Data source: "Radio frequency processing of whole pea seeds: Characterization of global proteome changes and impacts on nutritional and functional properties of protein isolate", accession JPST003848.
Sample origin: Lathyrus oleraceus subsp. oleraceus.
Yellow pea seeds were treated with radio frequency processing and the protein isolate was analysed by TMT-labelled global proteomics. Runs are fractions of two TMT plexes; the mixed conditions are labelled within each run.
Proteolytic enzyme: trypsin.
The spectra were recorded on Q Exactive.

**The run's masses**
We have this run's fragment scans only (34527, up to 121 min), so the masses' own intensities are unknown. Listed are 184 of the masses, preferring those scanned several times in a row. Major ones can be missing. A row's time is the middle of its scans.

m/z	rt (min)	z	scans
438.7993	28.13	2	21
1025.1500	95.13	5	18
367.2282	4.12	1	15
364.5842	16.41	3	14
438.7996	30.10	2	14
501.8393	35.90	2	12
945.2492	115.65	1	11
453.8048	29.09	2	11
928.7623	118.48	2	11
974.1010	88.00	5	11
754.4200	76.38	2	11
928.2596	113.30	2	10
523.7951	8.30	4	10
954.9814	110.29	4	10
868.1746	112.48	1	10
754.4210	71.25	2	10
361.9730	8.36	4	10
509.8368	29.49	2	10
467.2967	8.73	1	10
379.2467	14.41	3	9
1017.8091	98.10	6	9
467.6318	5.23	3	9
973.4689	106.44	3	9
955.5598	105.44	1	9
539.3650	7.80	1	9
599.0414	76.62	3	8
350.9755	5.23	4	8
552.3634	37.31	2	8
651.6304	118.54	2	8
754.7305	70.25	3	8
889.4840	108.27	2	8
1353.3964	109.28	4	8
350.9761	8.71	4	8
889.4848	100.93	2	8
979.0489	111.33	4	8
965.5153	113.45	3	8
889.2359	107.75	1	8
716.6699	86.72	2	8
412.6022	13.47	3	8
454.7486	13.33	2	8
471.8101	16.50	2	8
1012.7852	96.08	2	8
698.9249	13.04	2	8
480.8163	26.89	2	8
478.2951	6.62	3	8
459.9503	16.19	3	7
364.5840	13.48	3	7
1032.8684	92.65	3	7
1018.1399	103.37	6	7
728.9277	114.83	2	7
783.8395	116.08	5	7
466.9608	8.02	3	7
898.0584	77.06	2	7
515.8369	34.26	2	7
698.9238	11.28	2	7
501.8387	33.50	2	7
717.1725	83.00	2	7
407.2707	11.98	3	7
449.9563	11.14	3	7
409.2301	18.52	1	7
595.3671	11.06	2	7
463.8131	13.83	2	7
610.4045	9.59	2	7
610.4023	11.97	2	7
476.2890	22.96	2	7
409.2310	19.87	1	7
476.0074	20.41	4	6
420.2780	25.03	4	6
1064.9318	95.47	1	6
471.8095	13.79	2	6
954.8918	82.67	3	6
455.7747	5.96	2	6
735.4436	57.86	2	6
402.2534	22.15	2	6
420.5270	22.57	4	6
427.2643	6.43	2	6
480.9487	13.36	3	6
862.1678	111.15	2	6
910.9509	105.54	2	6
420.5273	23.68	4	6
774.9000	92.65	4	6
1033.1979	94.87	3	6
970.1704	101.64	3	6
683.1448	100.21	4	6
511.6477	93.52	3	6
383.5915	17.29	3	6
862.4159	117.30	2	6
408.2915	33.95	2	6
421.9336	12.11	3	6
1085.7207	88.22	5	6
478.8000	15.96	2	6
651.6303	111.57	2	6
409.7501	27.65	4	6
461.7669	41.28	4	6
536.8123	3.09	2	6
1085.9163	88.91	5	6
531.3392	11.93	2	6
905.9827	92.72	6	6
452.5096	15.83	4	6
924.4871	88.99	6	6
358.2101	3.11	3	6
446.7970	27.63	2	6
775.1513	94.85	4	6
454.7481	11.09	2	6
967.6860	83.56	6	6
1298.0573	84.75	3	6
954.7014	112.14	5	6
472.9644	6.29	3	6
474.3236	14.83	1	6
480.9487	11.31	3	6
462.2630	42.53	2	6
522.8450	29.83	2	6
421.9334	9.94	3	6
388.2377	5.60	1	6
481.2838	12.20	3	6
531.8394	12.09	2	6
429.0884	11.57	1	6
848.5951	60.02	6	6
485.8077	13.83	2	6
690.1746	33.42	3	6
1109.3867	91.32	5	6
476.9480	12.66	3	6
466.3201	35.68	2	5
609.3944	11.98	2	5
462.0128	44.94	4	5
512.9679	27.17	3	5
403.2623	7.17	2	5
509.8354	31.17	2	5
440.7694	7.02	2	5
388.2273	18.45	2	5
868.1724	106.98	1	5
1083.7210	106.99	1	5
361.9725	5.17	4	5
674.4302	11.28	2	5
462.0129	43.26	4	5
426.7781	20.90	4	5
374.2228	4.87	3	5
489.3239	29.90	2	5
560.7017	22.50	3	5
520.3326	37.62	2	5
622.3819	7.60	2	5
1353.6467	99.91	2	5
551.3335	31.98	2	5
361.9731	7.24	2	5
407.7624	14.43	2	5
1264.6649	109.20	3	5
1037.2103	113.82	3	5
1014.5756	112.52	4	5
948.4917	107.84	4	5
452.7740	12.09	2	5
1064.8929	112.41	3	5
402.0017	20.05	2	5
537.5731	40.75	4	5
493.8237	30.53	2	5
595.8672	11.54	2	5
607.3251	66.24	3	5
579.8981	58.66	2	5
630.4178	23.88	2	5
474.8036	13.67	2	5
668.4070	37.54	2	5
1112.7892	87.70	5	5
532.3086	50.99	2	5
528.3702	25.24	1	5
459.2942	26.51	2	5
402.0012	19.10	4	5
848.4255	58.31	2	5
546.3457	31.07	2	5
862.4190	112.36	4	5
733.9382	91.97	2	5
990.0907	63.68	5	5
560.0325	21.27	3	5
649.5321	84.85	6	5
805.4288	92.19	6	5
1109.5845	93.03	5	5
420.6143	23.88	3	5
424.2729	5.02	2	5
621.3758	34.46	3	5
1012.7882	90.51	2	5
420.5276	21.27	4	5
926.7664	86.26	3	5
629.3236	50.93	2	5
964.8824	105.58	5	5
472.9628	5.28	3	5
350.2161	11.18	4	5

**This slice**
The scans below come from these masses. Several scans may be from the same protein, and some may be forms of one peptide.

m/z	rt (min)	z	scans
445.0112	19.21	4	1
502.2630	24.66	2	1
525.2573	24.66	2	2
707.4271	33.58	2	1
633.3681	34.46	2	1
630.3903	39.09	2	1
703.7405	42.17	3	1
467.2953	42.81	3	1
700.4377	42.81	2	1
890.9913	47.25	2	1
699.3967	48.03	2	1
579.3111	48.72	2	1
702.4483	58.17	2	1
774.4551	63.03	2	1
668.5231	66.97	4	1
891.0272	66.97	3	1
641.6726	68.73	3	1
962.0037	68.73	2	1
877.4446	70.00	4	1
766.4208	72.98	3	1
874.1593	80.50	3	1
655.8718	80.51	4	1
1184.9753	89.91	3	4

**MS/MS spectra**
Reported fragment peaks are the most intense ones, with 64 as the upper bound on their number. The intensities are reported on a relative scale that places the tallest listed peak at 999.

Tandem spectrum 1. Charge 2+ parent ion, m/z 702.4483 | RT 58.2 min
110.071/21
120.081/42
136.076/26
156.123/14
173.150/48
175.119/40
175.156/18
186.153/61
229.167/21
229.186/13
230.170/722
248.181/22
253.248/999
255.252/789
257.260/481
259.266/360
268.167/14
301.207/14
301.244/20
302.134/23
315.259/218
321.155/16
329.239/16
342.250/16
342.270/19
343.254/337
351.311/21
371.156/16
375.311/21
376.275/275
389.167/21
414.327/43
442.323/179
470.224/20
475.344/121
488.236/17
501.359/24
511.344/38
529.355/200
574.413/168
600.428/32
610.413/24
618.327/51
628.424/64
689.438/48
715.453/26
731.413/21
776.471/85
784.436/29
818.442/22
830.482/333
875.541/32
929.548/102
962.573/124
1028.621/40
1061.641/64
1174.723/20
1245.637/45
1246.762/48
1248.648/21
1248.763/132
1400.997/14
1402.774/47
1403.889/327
Fragment ions:
  230.170 intact tag
  343.254 b1+
  830.482 b6+
  1403.889 prec+
  376.275 y1+
  315.259 a1+
  529.355 b3+
  442.323 b2+
  574.413 y3+
  962.573 y7+
  475.344 y2+
  929.548 b7+
  776.471 y5+
  1061.641 y8+
  628.424 b4+
  689.438 y4+
  414.327 a2+
  1028.621 b8+
  511.344 b3-H2O+
  875.541 y6+
  600.428 a4+
  715.453 b5+
  610.413 b4-H2O+
  501.359 a3+
  302.134 VSD internal
  389.167 SVSD internal
Plausible peptides:
  (tmt)-LVSVSDVVK(tmt) (0.99)
Likely co-fragmented peptide: (tmt)-VSSDLSVFYR (2+, m/z 701.38): y1+ 175.119, b4+ 618.327, b5+ 731.413, y6+ 784.436, b6+ 818.442

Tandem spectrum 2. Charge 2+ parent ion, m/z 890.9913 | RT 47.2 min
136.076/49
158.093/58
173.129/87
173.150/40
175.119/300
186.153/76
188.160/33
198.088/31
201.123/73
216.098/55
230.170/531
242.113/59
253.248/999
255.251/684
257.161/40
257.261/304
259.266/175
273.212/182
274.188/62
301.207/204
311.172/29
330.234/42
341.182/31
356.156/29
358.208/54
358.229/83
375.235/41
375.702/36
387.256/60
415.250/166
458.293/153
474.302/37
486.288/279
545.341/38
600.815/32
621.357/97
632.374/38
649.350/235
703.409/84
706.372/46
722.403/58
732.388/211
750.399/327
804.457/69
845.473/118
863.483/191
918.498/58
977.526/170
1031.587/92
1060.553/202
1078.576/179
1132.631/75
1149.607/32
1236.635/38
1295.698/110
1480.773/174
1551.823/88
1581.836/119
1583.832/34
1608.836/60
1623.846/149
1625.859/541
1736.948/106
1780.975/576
Fragment ions:
  1780.975 prec+
  230.170 intact tag
  750.399 b6+
  175.119 y1+
  486.288 b4+
  649.350 b5+
  732.388 b6-H2O+
  301.207 b1+
  1060.553 b9-H2O+
  863.483 b7+
  273.212 a1+
  1078.576 b9+
  1480.773 y15+
  977.526 b8+
  415.250 b3+
  458.293 a4+
  845.473 b7-H2O+
  1295.698 y12+
  621.357 a5+
  1031.587 y10+
  173.129 VT-CO internal
  703.409 y7+
  358.229 b2+
  1132.631 y11+
  201.123 VT internal
  804.457 y8+
  274.188 y2+
  387.256 a3+
  918.498 y9+
  158.093 y1-NH3+
  722.403 a6+
  216.098 NT internal
  358.208 y3-NH3+
  136.076 imm Y
  330.234 a2+
  375.235 y3+
  257.161 y2-NH3+
  545.341 y5+
  632.374 y6+
  1236.635 b11+
  474.302 y4+
  1149.607 b10+
  198.088 NT-H2O internal
Plausible peptides:
  (tmt)-AGGAYTLNTASAVTVR (0.99)

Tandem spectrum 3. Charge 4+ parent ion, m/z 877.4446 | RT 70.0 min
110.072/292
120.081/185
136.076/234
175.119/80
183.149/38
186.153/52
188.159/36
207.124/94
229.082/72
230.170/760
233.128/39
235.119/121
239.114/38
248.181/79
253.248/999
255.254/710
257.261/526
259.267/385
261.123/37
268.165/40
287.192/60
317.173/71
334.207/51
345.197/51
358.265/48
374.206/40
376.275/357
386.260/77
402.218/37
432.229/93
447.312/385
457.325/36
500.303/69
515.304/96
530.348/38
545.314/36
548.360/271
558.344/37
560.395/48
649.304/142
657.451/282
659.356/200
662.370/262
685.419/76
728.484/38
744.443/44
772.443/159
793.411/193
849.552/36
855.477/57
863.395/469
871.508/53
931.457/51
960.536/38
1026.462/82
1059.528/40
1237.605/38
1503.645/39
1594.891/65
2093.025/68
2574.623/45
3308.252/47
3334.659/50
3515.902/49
Fragment ions:
  230.170 intact tag
  863.395 b6+
  447.312 y2+
  376.275 y1+
  110.072 imm H
  548.360 y3+
  136.076 imm Y
  120.081 imm F
  649.304 b4+
  1026.462 b7+
  386.260 b2+
  685.419 y4+
  500.303 b3+
  287.192 b1+
  334.207 y4-H2O++
  358.265 a2+
  1059.528 y8+
  374.206 PYL internal
  1503.645 b12+
  530.348 y3-H2O+
Plausible peptides:
  [+229.1629]-GVNC[+45.9877]VDYFTGGDK[+229.1629]PYLITGSDDHTAK[+229.1629] (0.90)

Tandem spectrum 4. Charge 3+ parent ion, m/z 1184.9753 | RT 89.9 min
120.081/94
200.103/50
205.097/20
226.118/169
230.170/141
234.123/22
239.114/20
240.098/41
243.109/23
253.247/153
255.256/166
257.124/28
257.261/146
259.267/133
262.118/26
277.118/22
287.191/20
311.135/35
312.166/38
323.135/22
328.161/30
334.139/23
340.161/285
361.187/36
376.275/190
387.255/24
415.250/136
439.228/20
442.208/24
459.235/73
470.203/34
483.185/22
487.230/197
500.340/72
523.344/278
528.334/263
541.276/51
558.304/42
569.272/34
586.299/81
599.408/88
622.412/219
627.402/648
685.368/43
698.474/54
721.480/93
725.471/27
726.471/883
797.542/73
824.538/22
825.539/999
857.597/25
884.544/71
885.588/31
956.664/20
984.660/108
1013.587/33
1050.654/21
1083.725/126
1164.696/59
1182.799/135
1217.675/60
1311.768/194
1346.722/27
Fragment ions: none made
Plausible peptides: no confident match

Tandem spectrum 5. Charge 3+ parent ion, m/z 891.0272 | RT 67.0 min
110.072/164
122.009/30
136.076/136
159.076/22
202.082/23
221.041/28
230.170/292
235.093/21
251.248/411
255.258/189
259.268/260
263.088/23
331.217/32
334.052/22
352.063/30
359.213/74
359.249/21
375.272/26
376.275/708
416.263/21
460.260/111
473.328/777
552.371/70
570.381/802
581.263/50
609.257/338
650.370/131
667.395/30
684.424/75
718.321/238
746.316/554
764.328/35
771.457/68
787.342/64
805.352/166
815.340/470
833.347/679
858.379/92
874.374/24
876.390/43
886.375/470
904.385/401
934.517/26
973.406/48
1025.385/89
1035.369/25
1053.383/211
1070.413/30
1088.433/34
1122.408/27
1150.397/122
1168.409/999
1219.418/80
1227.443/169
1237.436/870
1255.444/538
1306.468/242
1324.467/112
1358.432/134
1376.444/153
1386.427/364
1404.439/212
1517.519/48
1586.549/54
Fragment ions:
  1168.409 b8+
  1237.436 b9-H2O+
  570.381 y3+
  473.328 y2+
  376.275 y1+
  833.347 b5+
  746.316 b4+
  1255.444 b9+
  815.340 b5-H2O+
  886.375 b6-H2O+
  904.385 b6+
  1386.427 b10-H2O+
  609.257 b3+
  230.170 intact tag
  718.321 a4+
  1404.439 b10+
  1053.383 b7+
  1227.443 a9+
  805.352 a5+
  110.072 imm H
  1376.444 a10+
  136.076 imm Y
  1150.397 b8-H2O+
  460.260 b2+
  1025.385 a7+
  684.424 y4+
  359.213 b1+
  552.371 y3-H2O+
  771.457 y5+
  581.263 a3+
  1517.519 b11+
  876.390 a6+
  331.217 a1+
  667.395 y4-NH3+
  352.063 C[+45.9877]DS internal
  221.041 AC[+45.9877] internal
  934.517 y6+
  1035.369 b7-H2O+
  202.082 SN internal
  263.088 C[+45.9877]I internal
  334.052 C[+45.9877]DS-H2O internal
  159.076 SA internal
  235.093 C[+45.9877]I-CO internal
  359.249 y1-NH3+
Plausible peptides:
  [+229.1629]-ETC[+45.9877]HSAC[+45.9877]DSC[+45.9877]IC[+45.9877]AYSNPPK[+229.1629] (0.90)

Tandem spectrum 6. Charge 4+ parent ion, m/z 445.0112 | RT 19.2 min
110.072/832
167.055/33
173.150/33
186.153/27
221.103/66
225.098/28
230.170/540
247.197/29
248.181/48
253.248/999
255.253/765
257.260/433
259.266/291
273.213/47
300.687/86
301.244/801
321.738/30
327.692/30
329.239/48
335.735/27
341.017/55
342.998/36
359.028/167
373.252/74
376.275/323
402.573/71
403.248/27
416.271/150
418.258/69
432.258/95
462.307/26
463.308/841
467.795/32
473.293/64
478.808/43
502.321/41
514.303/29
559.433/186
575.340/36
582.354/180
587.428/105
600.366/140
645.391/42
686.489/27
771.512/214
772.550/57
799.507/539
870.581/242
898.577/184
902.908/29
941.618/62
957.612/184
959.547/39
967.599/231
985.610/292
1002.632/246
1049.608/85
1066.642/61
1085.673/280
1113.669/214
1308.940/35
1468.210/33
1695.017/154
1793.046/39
Fragment ions:
  463.308 y2+
  110.072 imm H
  230.170 intact tag
  799.507 b3-CH4SO+
  376.275 y1+
  985.610 b5-CH4SO+
  1113.669 b6-CH4SO+
  559.433 a1+
  898.577 b4-CH4SO+
  582.354 y3-H2O+
  600.366 y3+
  587.428 b1+
  432.258 b3++
  300.687 y3++
  1049.608 b5+
Plausible peptides:
  (tmt)-K(tmt)M(ox)EVSQHSK(tmt) (0.99)

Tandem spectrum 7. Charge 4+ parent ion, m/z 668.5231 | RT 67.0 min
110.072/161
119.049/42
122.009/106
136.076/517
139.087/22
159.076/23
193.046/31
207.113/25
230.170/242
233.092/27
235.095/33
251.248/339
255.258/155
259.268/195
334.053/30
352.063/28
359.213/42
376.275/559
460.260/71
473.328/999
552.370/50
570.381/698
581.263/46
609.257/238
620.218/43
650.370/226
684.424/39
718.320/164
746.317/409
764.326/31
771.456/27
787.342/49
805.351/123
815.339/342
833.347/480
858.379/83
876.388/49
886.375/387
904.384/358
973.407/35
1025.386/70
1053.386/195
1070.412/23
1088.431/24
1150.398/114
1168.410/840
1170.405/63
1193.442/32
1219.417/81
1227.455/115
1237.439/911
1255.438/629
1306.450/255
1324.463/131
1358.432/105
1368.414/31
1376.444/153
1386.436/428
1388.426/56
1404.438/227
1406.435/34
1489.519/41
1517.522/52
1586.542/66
Same neutral mass as scan 5, at another charge and at about the same time. The peaks in common include that scan's b9+, b10+, b11+, y1+, y2+, y3+, y4+ and y5+.
Fragment ions:
  473.328 y2+
  1237.439 b9-H2O+
  1168.410 b8+
  570.381 y3+
  1255.438 b9+
  376.275 y1+
  136.076 imm Y
  833.347 b5+
  1386.436 b10-H2O+
  746.317 b4+
  886.375 b6-H2O+
  904.384 b6+
  815.339 b5-H2O+
  230.170 intact tag
  609.257 b3+
  1404.438 b10+
  1053.386 b7+
  718.320 a4+
  110.072 imm H
  1376.444 a10+
  805.351 a5+
  1150.398 b8-H2O+
  460.260 b2+
  1025.386 a7+
  1517.522 b11+
  552.370 y3-H2O+
  876.388 a6+
  581.263 a3+
  359.213 b1+
  1489.519 a11+
  684.424 y4+
  334.053 C[+45.9877]DS-H2O internal
  352.063 C[+45.9877]DS internal
  771.456 y5+
  159.076 SA internal
Plausible peptides:
  [+229.1629]-ETC[+45.9877]HSAC[+45.9877]DSC[+45.9877]IC[+45.9877]AYSNPPK[+229.1629] (0.90)

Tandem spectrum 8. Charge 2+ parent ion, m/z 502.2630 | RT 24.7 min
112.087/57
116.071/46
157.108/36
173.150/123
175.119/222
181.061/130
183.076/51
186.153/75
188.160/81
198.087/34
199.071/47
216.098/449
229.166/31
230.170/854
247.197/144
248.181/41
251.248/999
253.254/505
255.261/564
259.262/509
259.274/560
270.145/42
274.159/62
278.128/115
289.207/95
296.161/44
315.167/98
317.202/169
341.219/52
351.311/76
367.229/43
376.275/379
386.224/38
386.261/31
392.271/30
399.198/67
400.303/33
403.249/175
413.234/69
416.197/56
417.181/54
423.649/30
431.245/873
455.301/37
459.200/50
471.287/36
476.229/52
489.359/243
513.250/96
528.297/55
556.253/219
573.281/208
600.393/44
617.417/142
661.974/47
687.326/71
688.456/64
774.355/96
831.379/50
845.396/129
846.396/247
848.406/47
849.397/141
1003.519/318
Fragment ions:
  431.245 b2+
  230.170 intact tag
  1003.519 prec+
  175.119 y1+
  556.253 y5-NH3+
  573.281 y5+
  403.249 a2+
  317.202 b1+
  278.128 y2+
  289.207 a1+
  687.326 y6+
  413.234 b2-H2O+
  112.087 imm R-NH3
  528.297 b3+
  476.229 y4+
  459.200 y4-NH3+
  296.161 PPT internal
  157.108 y1-H2O+
Plausible peptides:
  [+229.1629]-SNPPTCR (0.65)

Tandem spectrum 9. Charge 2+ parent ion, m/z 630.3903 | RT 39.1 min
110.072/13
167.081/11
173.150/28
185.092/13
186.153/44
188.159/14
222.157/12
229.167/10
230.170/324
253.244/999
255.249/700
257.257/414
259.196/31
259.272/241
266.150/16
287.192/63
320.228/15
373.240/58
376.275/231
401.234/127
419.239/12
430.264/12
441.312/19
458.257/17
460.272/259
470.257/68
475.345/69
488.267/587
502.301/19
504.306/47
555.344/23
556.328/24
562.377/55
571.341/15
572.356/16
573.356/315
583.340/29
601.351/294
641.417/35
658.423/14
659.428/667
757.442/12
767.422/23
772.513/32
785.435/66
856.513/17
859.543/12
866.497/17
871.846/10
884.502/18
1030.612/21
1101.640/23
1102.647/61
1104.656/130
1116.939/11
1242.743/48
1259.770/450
Fragment ions:
  659.428 y4+
  488.267 b3+
  1259.770 prec+
  230.170 intact tag
  573.356 a4+
  601.351 b4+
  460.272 a3+
  376.275 y1+
  401.234 b2+
  475.345 y2+
  470.257 b3-H2O+
  785.435 b6+
  287.192 b1+
  373.240 a2+
  562.377 y3+
  641.417 y4-H2O+
  772.513 y5+
  259.196 a1+
  583.340 b4-H2O+
  767.422 b6-H2O+
  884.502 b7+
  856.513 a7+
  866.497 b7-H2O+
  757.442 a6+
  859.543 y6+
Plausible peptides:
  (tmt)-GNSIPSVK(tmt) (0.99)

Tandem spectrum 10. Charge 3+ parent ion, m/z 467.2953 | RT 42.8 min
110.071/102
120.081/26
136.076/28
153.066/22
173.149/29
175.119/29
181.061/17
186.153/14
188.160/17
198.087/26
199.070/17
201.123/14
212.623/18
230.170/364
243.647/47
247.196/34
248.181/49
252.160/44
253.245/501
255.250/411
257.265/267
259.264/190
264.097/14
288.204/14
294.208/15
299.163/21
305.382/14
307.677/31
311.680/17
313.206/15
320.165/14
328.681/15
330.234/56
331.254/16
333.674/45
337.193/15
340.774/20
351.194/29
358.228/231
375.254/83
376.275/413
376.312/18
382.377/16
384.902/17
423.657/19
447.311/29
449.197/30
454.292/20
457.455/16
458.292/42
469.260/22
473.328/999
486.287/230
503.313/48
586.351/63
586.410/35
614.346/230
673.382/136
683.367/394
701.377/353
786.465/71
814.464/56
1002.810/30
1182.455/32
Fragment ions:
  473.328 y2+
  376.275 y1+
  683.367 b4-H2O+
  230.170 intact tag
  701.377 b4+
  358.228 b1+
  486.287 b2+
  614.346 b3+
  673.382 a4+
  786.465 a5+
  586.351 a3+
  330.234 a1+
  814.464 b5+
  458.292 a2+
  586.410 y3+
  469.260 b2-NH3+
  201.123 SL internal
Plausible peptides:
  (tmt)-QQQSLLPK(tmt) (0.99)

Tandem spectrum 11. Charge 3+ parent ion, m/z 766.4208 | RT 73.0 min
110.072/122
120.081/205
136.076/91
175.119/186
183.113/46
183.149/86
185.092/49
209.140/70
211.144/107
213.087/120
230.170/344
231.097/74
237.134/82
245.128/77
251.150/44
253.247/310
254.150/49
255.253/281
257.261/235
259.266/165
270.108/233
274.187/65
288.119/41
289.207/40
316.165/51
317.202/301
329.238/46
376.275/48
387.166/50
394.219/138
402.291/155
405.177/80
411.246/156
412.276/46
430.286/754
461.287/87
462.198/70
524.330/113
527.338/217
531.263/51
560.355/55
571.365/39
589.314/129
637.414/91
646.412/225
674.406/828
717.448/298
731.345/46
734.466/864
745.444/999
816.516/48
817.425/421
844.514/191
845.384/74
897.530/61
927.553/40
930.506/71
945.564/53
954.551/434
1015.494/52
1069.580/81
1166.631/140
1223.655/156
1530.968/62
Fragment ions:
  745.444 b5+
  734.466 y6+
  674.406 b4+
  430.286 b2+
  954.551 y8+
  230.170 intact tag
  317.202 b1+
  717.448 a5+
  270.108 GPD internal
  646.412 a4+
  527.338 b3+
  120.081 imm F
  844.514 b6+
  175.119 y1+
  1223.655 y11+
  411.246 y3+
  402.291 a2+
  1166.631 y10+
  394.219 y3-NH3+
  110.072 imm H
  213.087 PD internal
  524.330 y4+
  211.144 LP internal
  136.076 imm Y
  637.414 y5+
  461.287 PLIH internal
  183.149 LP-CO internal
  237.134 HV internal
  1069.580 y9+
  245.128 PF internal
  231.097 TE internal
  209.140 HV-CO internal
  274.187 y2+
  897.530 y7+
  560.355 PLIHV internal
  945.564 b7+
  316.165 PFA internal
  185.092 PD-CO internal
  816.516 a6+
  412.276 b2-H2O+
  251.150 IH internal
  288.119 TEG internal
  289.207 a1+
  927.553 b7-H2O+
Plausible peptides:
  (tmt)-SLPFAVTEGPDGYPLIHVR (0.99)
Likely co-fragmented peptide: (tmt)-ASSNLDLFGFGINAENNQR (3+, m/z 766.06): y4+ 531.263, b4+ 589.314, y6+ 731.345, b6+ 817.425, y7+ 845.384, b7+ 930.506, y9+ 1015.494

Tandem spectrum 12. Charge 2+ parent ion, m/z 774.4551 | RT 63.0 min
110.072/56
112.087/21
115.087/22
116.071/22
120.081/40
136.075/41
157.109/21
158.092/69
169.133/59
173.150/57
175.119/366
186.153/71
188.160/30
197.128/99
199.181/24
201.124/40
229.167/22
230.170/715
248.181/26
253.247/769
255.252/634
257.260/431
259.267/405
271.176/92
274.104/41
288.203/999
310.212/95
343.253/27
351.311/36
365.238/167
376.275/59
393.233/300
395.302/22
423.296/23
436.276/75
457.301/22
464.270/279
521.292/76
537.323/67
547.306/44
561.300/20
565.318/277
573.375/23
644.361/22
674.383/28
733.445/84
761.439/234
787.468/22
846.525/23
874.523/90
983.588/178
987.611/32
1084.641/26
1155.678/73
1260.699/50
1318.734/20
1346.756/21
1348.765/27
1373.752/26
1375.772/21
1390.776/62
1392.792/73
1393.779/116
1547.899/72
Fragment ions:
  288.203 y2+
  230.170 intact tag
  175.119 y1+
  393.233 b1+
  464.270 b2+
  565.318 b3+
  761.439 b5+
  983.588 y9+
  365.238 a1+
  197.128 PV internal
  310.212 PVL internal
  271.176 y2-NH3+
  874.523 b6+
  733.445 a5+
  436.276 a2+
  1155.678 y11+
  1547.899 prec+
  158.092 y1-NH3+
  537.323 a3+
  169.133 PV-CO internal
  1260.699 b10+
  547.306 b3-H2O+
  136.075 imm Y
  274.104 SAD internal
  201.124 LS internal
  987.611 b7+
  674.383 y6+
  1084.641 y10+
  423.296 PVLL internal
  846.525 a6+
  644.361 b4-H2O+
  787.468 y7+
  112.087 imm R-NH3
  157.109 y1-H2O+
  561.300 y5+
Plausible peptides:
  (tmt)-YATPVLLSADIR (0.99)

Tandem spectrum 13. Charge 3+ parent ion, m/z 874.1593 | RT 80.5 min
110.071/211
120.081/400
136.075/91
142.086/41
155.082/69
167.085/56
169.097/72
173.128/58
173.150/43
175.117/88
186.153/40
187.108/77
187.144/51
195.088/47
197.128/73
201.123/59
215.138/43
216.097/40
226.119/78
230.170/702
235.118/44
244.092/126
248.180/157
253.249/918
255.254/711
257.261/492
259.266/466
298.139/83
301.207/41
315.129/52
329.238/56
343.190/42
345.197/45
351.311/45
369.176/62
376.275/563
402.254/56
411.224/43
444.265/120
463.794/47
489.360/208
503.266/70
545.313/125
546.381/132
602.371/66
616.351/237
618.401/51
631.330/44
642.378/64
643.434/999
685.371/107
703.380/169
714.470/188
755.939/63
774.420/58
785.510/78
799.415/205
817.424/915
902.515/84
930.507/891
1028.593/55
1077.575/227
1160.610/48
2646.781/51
Fragment ions:
  643.434 y4+
  817.424 b6+
  930.507 b7+
  230.170 intact tag
  376.275 y1+
  120.081 imm F
  616.351 b4+
  1077.575 b8+
  489.360 y2+
  799.415 b6-H2O+
  714.470 y5+
  703.380 b5+
  546.381 y3+
  244.092 NE internal
  545.313 b3+
  444.265 b2+
  685.371 b5-H2O+
  902.515 a7+
  785.510 y6+
  226.119 APG internal
  197.128 TI-H2O internal
  169.097 AP internal
  155.082 PG internal
  369.176 EAAP internal
  201.123 TV internal
  173.128 TV-CO internal
  329.238 b1+
  1028.593 y8+
  315.129 NEA internal
  187.144 TI-CO internal
  1160.610 b9-H2O+
  215.138 TI internal
  216.097 NE-CO internal
Plausible peptides:
  (tmt)-VDTASNLFTTITVNEAAPGLK(tmt) (0.99)

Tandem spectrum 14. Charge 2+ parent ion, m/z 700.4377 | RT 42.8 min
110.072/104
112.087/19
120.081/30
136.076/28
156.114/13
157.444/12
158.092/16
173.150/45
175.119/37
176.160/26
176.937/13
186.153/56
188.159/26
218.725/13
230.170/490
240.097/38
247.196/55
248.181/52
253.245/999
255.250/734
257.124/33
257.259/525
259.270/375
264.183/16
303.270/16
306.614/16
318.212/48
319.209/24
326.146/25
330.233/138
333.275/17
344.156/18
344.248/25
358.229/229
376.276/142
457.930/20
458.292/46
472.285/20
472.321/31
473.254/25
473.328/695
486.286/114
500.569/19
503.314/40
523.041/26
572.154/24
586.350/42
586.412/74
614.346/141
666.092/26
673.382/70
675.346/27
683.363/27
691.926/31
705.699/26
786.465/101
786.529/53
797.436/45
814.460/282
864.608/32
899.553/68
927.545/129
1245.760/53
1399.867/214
The same neutral mass as scan 10, at another charge and at about the same time. The peaks in common include that scan's b1+, b2+, b3+, b5+, y1+, y2+ and y3+.
Fragment ions:
  473.328 y2+
  230.170 intact tag
  814.460 b5+
  358.229 b1+
  1399.867 prec+
  376.276 y1+
  614.346 b3+
  330.233 a1+
  927.545 b6+
  486.286 b2+
  786.465 a5+
  586.412 y3+
  899.553 a6+
  786.529 y5+
  458.292 a2+
  797.436 b5-NH3+
  586.350 a3+
  691.926 prec-NH3++
  683.363 b4-H2O+
  326.146 QQS-H2O internal
  344.156 QQS internal
Plausible peptides:
  (tmt)-QQQSLLPK(tmt) (0.99)

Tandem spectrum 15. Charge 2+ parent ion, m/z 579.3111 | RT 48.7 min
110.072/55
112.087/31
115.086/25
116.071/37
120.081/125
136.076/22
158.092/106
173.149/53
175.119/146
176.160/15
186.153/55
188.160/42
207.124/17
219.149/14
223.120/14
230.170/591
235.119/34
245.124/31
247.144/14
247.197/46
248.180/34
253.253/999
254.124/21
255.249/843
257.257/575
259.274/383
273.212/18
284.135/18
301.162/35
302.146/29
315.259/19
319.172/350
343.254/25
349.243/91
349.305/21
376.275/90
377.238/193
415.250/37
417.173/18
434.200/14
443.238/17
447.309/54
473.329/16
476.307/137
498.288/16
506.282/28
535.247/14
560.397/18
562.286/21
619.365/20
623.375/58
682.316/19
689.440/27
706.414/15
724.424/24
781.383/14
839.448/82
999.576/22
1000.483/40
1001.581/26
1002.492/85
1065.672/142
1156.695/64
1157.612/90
Fragment ions:
  230.170 intact tag
  319.172 y3+
  377.238 b1+
  175.119 y1+
  476.307 b2+
  120.081 imm F
  158.092 y1-NH3+
  349.243 a1+
  1157.612 prec+
  839.448 b5+
  623.375 b3+
  301.162 y3-H2O+
  245.124 y2-NH3+
  112.087 imm R-NH3
  302.146 y3-NH3+
  724.424 b4+
  682.316 y6+
  417.173 y4-NH3+
  706.414 b4-H2O+
  781.383 y7+
  535.247 y5+
  434.200 y4+
Plausible peptides:
  (tmt)-FVFTDGSR (0.99)

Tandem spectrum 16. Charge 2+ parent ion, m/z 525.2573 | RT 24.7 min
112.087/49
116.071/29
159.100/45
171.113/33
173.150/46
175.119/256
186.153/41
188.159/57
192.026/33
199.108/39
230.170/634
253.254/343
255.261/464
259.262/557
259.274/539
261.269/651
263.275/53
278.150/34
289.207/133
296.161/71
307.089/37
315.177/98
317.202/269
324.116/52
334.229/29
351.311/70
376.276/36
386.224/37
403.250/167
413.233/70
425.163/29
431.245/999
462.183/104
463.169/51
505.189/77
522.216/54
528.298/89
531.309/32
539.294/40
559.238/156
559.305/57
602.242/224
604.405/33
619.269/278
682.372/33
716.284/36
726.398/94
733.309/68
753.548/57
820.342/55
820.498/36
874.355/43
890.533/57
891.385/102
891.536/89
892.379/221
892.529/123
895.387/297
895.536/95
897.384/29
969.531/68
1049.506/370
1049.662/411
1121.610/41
Fragment ions:
  431.245 b2+
  230.170 intact tag
  1049.506 prec+
  619.269 y5+
  317.202 b1+
  175.119 y1+
  602.242 y5-NH3+
  403.250 a2+
  289.207 a1+
  726.398 b5+
  528.298 b3+
  505.189 y4-NH3+
  296.161 PPT internal
  413.233 b2-H2O+
  733.309 y6+
  522.216 y4+
  324.116 y2+
  112.087 imm R-NH3
  307.089 y2-NH3+
  716.284 y6-NH3+
  278.150 PPT-H2O internal
  425.163 y3+
Plausible peptides:
  [+229.1629]-SNPPTC[+45.9877]R (0.90)

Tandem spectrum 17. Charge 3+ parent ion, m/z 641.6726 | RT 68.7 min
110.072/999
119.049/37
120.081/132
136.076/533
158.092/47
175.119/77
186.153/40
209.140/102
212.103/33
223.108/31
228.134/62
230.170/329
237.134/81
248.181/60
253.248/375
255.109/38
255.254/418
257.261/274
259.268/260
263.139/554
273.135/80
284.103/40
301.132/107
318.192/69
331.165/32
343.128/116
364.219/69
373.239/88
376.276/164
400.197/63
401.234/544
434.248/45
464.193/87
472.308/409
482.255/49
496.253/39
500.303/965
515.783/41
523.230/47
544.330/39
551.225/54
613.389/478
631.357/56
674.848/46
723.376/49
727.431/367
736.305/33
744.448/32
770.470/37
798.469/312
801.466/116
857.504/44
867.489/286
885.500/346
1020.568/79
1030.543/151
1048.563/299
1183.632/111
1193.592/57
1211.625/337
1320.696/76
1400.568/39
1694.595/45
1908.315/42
Fragment ions:
  110.072 imm H
  500.303 b3+
  263.139 y2+
  401.234 b2+
  136.076 imm Y
  613.389 b4+
  472.308 a3+
  727.431 b5+
  885.500 b7+
  1211.625 b9+
  230.170 intact tag
  798.469 b6+
  1048.563 b8+
  867.489 b7-H2O+
  1030.543 b8-H2O+
  120.081 imm F
  1183.632 a9+
  301.132 YH internal
  209.140 HV-CO internal
  373.239 a2+
  464.193 YYH internal
  237.134 HV internal
  273.135 YH-CO internal
  1020.568 a8+
  400.197 YHV internal
  228.134 LN internal
  551.225 SYYH internal
  674.848 b10++
  857.504 a7+
  770.470 a6+
  212.103 NP internal
Plausible peptides:
  (tmt)-GNVLNASYYHVVNPF (0.99)

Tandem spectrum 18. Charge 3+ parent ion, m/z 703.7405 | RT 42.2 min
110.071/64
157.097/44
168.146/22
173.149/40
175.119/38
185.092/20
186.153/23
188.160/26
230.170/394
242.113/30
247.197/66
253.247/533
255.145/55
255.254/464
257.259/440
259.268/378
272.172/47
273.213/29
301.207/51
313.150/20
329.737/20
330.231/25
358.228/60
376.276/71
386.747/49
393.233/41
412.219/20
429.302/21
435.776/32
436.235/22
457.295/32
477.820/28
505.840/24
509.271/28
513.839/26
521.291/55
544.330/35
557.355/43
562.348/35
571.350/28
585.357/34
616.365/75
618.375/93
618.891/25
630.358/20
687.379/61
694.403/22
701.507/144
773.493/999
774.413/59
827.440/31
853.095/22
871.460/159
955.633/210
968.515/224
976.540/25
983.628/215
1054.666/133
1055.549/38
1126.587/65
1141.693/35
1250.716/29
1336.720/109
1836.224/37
Fragment ions:
  773.493 b3+
  230.170 intact tag
  968.515 y10+
  983.628 b5+
  955.633 a5+
  871.460 y9+
  1054.666 b6+
  1336.720 y14+
  1126.587 y12+
  687.379 y7+
  774.413 y8+
  255.145 y2-NH3+
  301.207 b1+
  272.172 y2+
  175.119 y1+
  1055.549 y11+
  562.348 b7-H2O++
  1141.693 b7+
  435.776 b4++
  242.113 PSG internal
  273.213 a1+
  509.271 PPSGAV internal
  571.350 b7++
  436.235 y9++
  412.219 PSGAV internal
  329.737 b2++
  630.358 y6+
  313.150 PSGA internal
Plausible peptides:
  (tmt)-AK(tmt)DPLASPPSGAVSTPR (0.99)

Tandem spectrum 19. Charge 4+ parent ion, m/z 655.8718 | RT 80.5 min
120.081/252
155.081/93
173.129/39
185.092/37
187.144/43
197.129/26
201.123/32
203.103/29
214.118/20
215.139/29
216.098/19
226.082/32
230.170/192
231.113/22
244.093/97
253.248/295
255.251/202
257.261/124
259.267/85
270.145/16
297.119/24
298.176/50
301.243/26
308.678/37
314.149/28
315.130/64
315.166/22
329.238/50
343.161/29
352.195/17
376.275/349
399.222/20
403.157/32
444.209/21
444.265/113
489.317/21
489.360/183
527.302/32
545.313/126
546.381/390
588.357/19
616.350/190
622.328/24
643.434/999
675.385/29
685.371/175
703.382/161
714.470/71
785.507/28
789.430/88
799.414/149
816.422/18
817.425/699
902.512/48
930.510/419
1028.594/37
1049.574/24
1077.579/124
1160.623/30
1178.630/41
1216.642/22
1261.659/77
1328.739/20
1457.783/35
The same neutral mass as scan 13, at another charge and at about the same time. The peaks in common include scan 13's b8+, y1+, y2+, y3+, y4+, y5+, y6+ and y8+.
Fragment ions:
  643.434 y4+
  817.425 b6+
  930.510 b7+
  546.381 y3+
  376.275 y1+
  120.081 imm F
  230.170 intact tag
  616.350 b4+
  489.360 y2+
  685.371 b5-H2O+
  703.382 b5+
  799.414 b6-H2O+
  545.313 b3+
  1077.579 b8+
  444.265 b2+
  244.093 NE internal
  155.081 PG internal
  789.430 a6+
  1261.659 b10-H2O+
  714.470 y5+
  315.130 NEA internal
  329.238 b1+
  902.512 a7+
  187.144 TI-CO internal
  1178.630 b9+
  173.129 TV-CO internal
  185.092 TT-H2O internal
  1028.594 y8+
  201.123 TV internal
  226.082 NE-H2O internal
  527.302 b3-H2O+
  1160.623 b9-H2O+
  215.139 TI internal
  203.103 TT internal
  343.161 VNE internal
  675.385 a5+
  785.507 y6+
  301.243 a1+
  197.129 TI-H2O internal
  297.119 NEA-H2O internal
  315.166 SNL internal
  444.209 TVNE internal
  214.118 VN internal
  216.098 NE-CO internal
  588.357 a4+
Plausible peptides:
  (tmt)-VDTASNLFTTITVNEAAPGLK(tmt) (0.99)

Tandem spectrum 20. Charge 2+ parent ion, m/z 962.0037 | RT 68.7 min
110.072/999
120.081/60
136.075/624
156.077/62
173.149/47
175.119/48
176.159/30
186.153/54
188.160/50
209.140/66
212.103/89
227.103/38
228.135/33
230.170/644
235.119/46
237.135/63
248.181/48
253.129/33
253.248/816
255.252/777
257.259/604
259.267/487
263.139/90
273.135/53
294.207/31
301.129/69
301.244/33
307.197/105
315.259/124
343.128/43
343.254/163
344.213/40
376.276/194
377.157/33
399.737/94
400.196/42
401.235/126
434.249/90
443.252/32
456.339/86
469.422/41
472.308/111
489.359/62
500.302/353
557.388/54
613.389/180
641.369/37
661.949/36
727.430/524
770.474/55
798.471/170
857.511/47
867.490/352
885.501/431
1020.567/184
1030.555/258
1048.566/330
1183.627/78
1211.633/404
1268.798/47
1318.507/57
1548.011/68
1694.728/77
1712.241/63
Same neutral mass as scan 17, at another charge and at about the same time. Recurring here: scan 17's b3+, b4+, b5+, b6+, b7+, b8+, b9+ and y2+.
Fragment ions:
  110.072 imm H
  230.170 intact tag
  136.075 imm Y
  727.430 b5+
  885.501 b7+
  1211.633 b9+
  500.302 b3+
  867.490 b7-H2O+
  1048.566 b8+
  1030.555 b8-H2O+
  1020.567 a8+
  613.389 b4+
  798.471 b6+
  401.235 b2+
  472.308 a3+
  263.139 y2+
  212.103 NP internal
  1183.627 a9+
  301.129 YH internal
  209.140 HV-CO internal
  237.135 HV internal
  120.081 imm F
  770.474 a6+
  273.135 YH-CO internal
  857.511 a7+
  400.196 YHV internal
  228.135 LN internal
Plausible peptides:
  (tmt)-GNVLNASYYHVVNPF (0.99)

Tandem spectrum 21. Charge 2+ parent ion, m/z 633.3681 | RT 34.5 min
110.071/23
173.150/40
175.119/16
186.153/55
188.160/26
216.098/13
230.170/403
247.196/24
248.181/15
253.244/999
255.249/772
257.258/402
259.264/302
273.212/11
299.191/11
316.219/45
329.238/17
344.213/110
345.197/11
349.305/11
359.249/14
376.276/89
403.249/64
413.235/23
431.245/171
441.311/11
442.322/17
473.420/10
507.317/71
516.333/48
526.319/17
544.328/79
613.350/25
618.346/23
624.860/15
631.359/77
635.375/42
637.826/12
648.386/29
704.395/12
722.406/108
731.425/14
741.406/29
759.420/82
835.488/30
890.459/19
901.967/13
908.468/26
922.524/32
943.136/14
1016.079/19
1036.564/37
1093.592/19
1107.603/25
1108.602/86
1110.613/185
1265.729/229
Fragment ions:
  230.170 intact tag
  1265.729 prec+
  431.245 b2+
  344.213 b1+
  722.406 y4+
  376.276 y1+
  759.420 b5+
  544.328 b3+
  631.359 b4+
  507.317 y2+
  403.249 a2+
  516.333 a3+
  316.219 a1+
  635.375 y3+
  922.524 y6+
  835.488 y5+
  741.406 b5-H2O+
  613.350 b4-H2O+
  618.346 y3-NH3+
  413.235 b2-H2O+
  890.459 b6+
  526.319 b3-H2O+
  624.860 prec-NH3++
  359.249 y1-NH3+
  731.425 a5+
  704.395 y4-H2O+
Plausible peptides:
  (tmt)-NSISQMK(tmt) (0.99)

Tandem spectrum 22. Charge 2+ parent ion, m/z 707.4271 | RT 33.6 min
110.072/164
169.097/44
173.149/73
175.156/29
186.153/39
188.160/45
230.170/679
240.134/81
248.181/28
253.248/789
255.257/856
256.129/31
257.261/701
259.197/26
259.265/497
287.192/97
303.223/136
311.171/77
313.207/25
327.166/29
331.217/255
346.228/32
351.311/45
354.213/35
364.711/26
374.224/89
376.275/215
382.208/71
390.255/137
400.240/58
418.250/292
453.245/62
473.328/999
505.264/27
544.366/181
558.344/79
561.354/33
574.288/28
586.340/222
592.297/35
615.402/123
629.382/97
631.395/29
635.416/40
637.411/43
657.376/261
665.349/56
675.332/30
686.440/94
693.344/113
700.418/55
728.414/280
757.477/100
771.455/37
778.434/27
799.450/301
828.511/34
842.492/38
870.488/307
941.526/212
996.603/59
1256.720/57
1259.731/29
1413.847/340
Fragment ions:
  473.328 y2+
  230.170 intact tag
  1413.847 prec+
  870.488 b8+
  799.450 b7+
  418.250 b2+
  728.414 b6+
  657.376 b5+
  331.217 b1+
  586.340 b4+
  376.275 y1+
  941.526 b9+
  544.366 y3+
  390.255 a2+
  303.223 a1+
  615.402 y4+
  757.477 y6+
  629.382 a5+
  686.440 y5+
  240.134 PAA internal
  558.344 a4+
  311.171 PAAA internal
  382.208 PAAAA internal
  453.245 PAAAAA internal
  996.603 y9+
  400.240 b2-H2O+
  700.418 a6+
  169.097 PA internal
  842.492 a8+
  771.455 a7+
  828.511 y7+
  256.129 SPA internal
  327.166 SPAA internal
Plausible peptides:
  (tmt)-TSPAAAAAAPK(tmt) (0.99)

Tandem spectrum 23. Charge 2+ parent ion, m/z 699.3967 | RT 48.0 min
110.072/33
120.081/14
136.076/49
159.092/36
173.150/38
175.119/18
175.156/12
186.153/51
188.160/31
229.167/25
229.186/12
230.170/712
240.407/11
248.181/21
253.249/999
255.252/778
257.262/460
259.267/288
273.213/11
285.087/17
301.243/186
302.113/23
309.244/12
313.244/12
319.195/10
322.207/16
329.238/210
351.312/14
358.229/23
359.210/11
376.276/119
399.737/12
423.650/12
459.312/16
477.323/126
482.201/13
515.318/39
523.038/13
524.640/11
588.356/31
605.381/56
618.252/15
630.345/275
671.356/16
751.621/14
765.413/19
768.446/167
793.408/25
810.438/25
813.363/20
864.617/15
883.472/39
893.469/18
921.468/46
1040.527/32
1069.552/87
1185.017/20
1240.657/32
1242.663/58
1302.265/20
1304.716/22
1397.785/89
Fragment ions:
  230.170 intact tag
  630.345 b3+
  329.238 b1+
  301.243 a1+
  768.446 y4+
  477.323 y2+
  376.276 y1+
  1397.785 prec+
  1069.552 y6+
  605.381 y3+
  136.076 imm Y
  921.468 b5+
  883.472 y5+
  515.318 b2+
  159.092 imm W
  588.356 y3-NH3+
  793.408 b4+
  765.413 a4+
  893.469 a5+
  459.312 y2-H2O+
Plausible peptides:
  (tmt)-VWDYQTK(tmt) (0.99)

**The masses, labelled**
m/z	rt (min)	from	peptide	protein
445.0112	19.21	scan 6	(tmt)-K(tmt)M(ox)EVSQHSK(tmt)	60S ribosomal protein L37A (A0A9D5ASG9)
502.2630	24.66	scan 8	[+229.1629]-SNPPTCR (uncertain)	TI1236 (or a close relative), if the peptide is right
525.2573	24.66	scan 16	[+229.1629]-SNPPTC[+45.9877]R	TI1236 (or a close relative)
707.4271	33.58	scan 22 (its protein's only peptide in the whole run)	(tmt)-TSPAAAAAAPK(tmt)	H15 domain-containing protein (A0A9D5AW65) (rests on one peptide)
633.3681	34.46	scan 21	(tmt)-NSISQMK(tmt)	Heat shock 70 kDa protein 14 (A0A9D4X5D0)
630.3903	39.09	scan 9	(tmt)-GNSIPSVK(tmt)	Heat shock 70 kDa protein 14 (A0A9D4X5D0)
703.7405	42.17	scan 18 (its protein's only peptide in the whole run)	(tmt)-AK(tmt)DPLASPPSGAVSTPR	HMG-I/Y (Q43877) (rests on one peptide)
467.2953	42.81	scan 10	(tmt)-QQQSLLPK(tmt)	Heat shock 70 kDa protein 14 (A0A9D4X5D0)
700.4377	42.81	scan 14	(tmt)-QQQSLLPK(tmt)	Heat shock 70 kDa protein 14 (A0A9D4X5D0)
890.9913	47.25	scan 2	(tmt)-AGGAYTLNTASAVTVR	60S ribosomal protein L37A (A0A9D5ASG9)
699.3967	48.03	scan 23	(tmt)-VWDYQTK(tmt)	Coatomer subunit beta' (A0A9D5A0B0)
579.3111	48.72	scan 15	(tmt)-FVFTDGSR	PGMP
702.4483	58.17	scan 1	(tmt)-LVSVSDVVK(tmt)	PGMP
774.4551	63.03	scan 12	(tmt)-YATPVLLSADIR	Heat shock 70 kDa protein 14 (A0A9D4X5D0)
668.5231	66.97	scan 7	[+229.1629]-ETC[+45.9877]HSAC[+45.9877]DSC[+45.9877]IC[+45.9877]AYSNPPK[+229.1629]	TI1236
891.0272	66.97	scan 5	[+229.1629]-ETC[+45.9877]HSAC[+45.9877]DSC[+45.9877]IC[+45.9877]AYSNPPK[+229.1629]	TI1236
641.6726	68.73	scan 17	(tmt)-GNVLNASYYHVVNPF	Mitochondrial porin (A0A9D5BGC6)
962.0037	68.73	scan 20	(tmt)-GNVLNASYYHVVNPF	Mitochondrial porin (A0A9D5BGC6)
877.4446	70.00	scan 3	[+229.1629]-GVNC[+45.9877]VDYFTGGDK[+229.1629]PYLITGSDDHTAK[+229.1629]	Coatomer subunit beta' (A0A9D5A0B0)
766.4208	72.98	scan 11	(tmt)-SLPFAVTEGPDGYPLIHVR	Heat shock 70 kDa protein 14 (A0A9D4X5D0)
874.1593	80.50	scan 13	(tmt)-VDTASNLFTTITVNEAAPGLK(tmt)	Mitochondrial porin (A0A9D5BGC6)
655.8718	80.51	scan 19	(tmt)-VDTASNLFTTITVNEAAPGLK(tmt)	Mitochondrial porin (A0A9D5BGC6)
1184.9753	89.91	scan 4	no label	-

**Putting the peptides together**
- Scans 1 and 15: 2 peptides of Phosphoglucomutase, chloroplastic (PGMP, Q9SM59). These scans cover residues 475-483 and 556-563 of its 626 residues.
- Scans 2 and 6: 2 peptides of 60S ribosomal protein L37A (KIW84_042347, A0A9D5ASG9). These scans cover residues 51-59 and 88-103 of its 115 residues.
- Scans 3 and 23: 2 peptides of Coatomer subunit beta' (KIW84_077122, A0A9D5A0B0). These scans cover residues 187-219 of its 920 residues.
- Scans 5, 7 and 16: 2 peptides of Seed trypsin/chymotrypsin inhibitor IVA (TI1236, Q41065). These scans cover residues 41-47 and 53-71 of its 96 residues. 1 of the peptides could also come from a close relative. Scan 8 may belong here too.
- Scans 9, 10, 11, 12, 14 and 21: 5 peptides of Heat shock 70 kDa protein 14 (KIW84_058227, A0A9D4X5D0). These scans cover residues 62-68, 86-104, 427-434 and 755-774 of its 865 residues.
- Scans 13, 17, 19 and 20: 2 peptides of Mitochondrial porin (KIW84_011940, A0A9D5BGC6). These scans cover residues 71-91 and 179-193 of its 276 residues.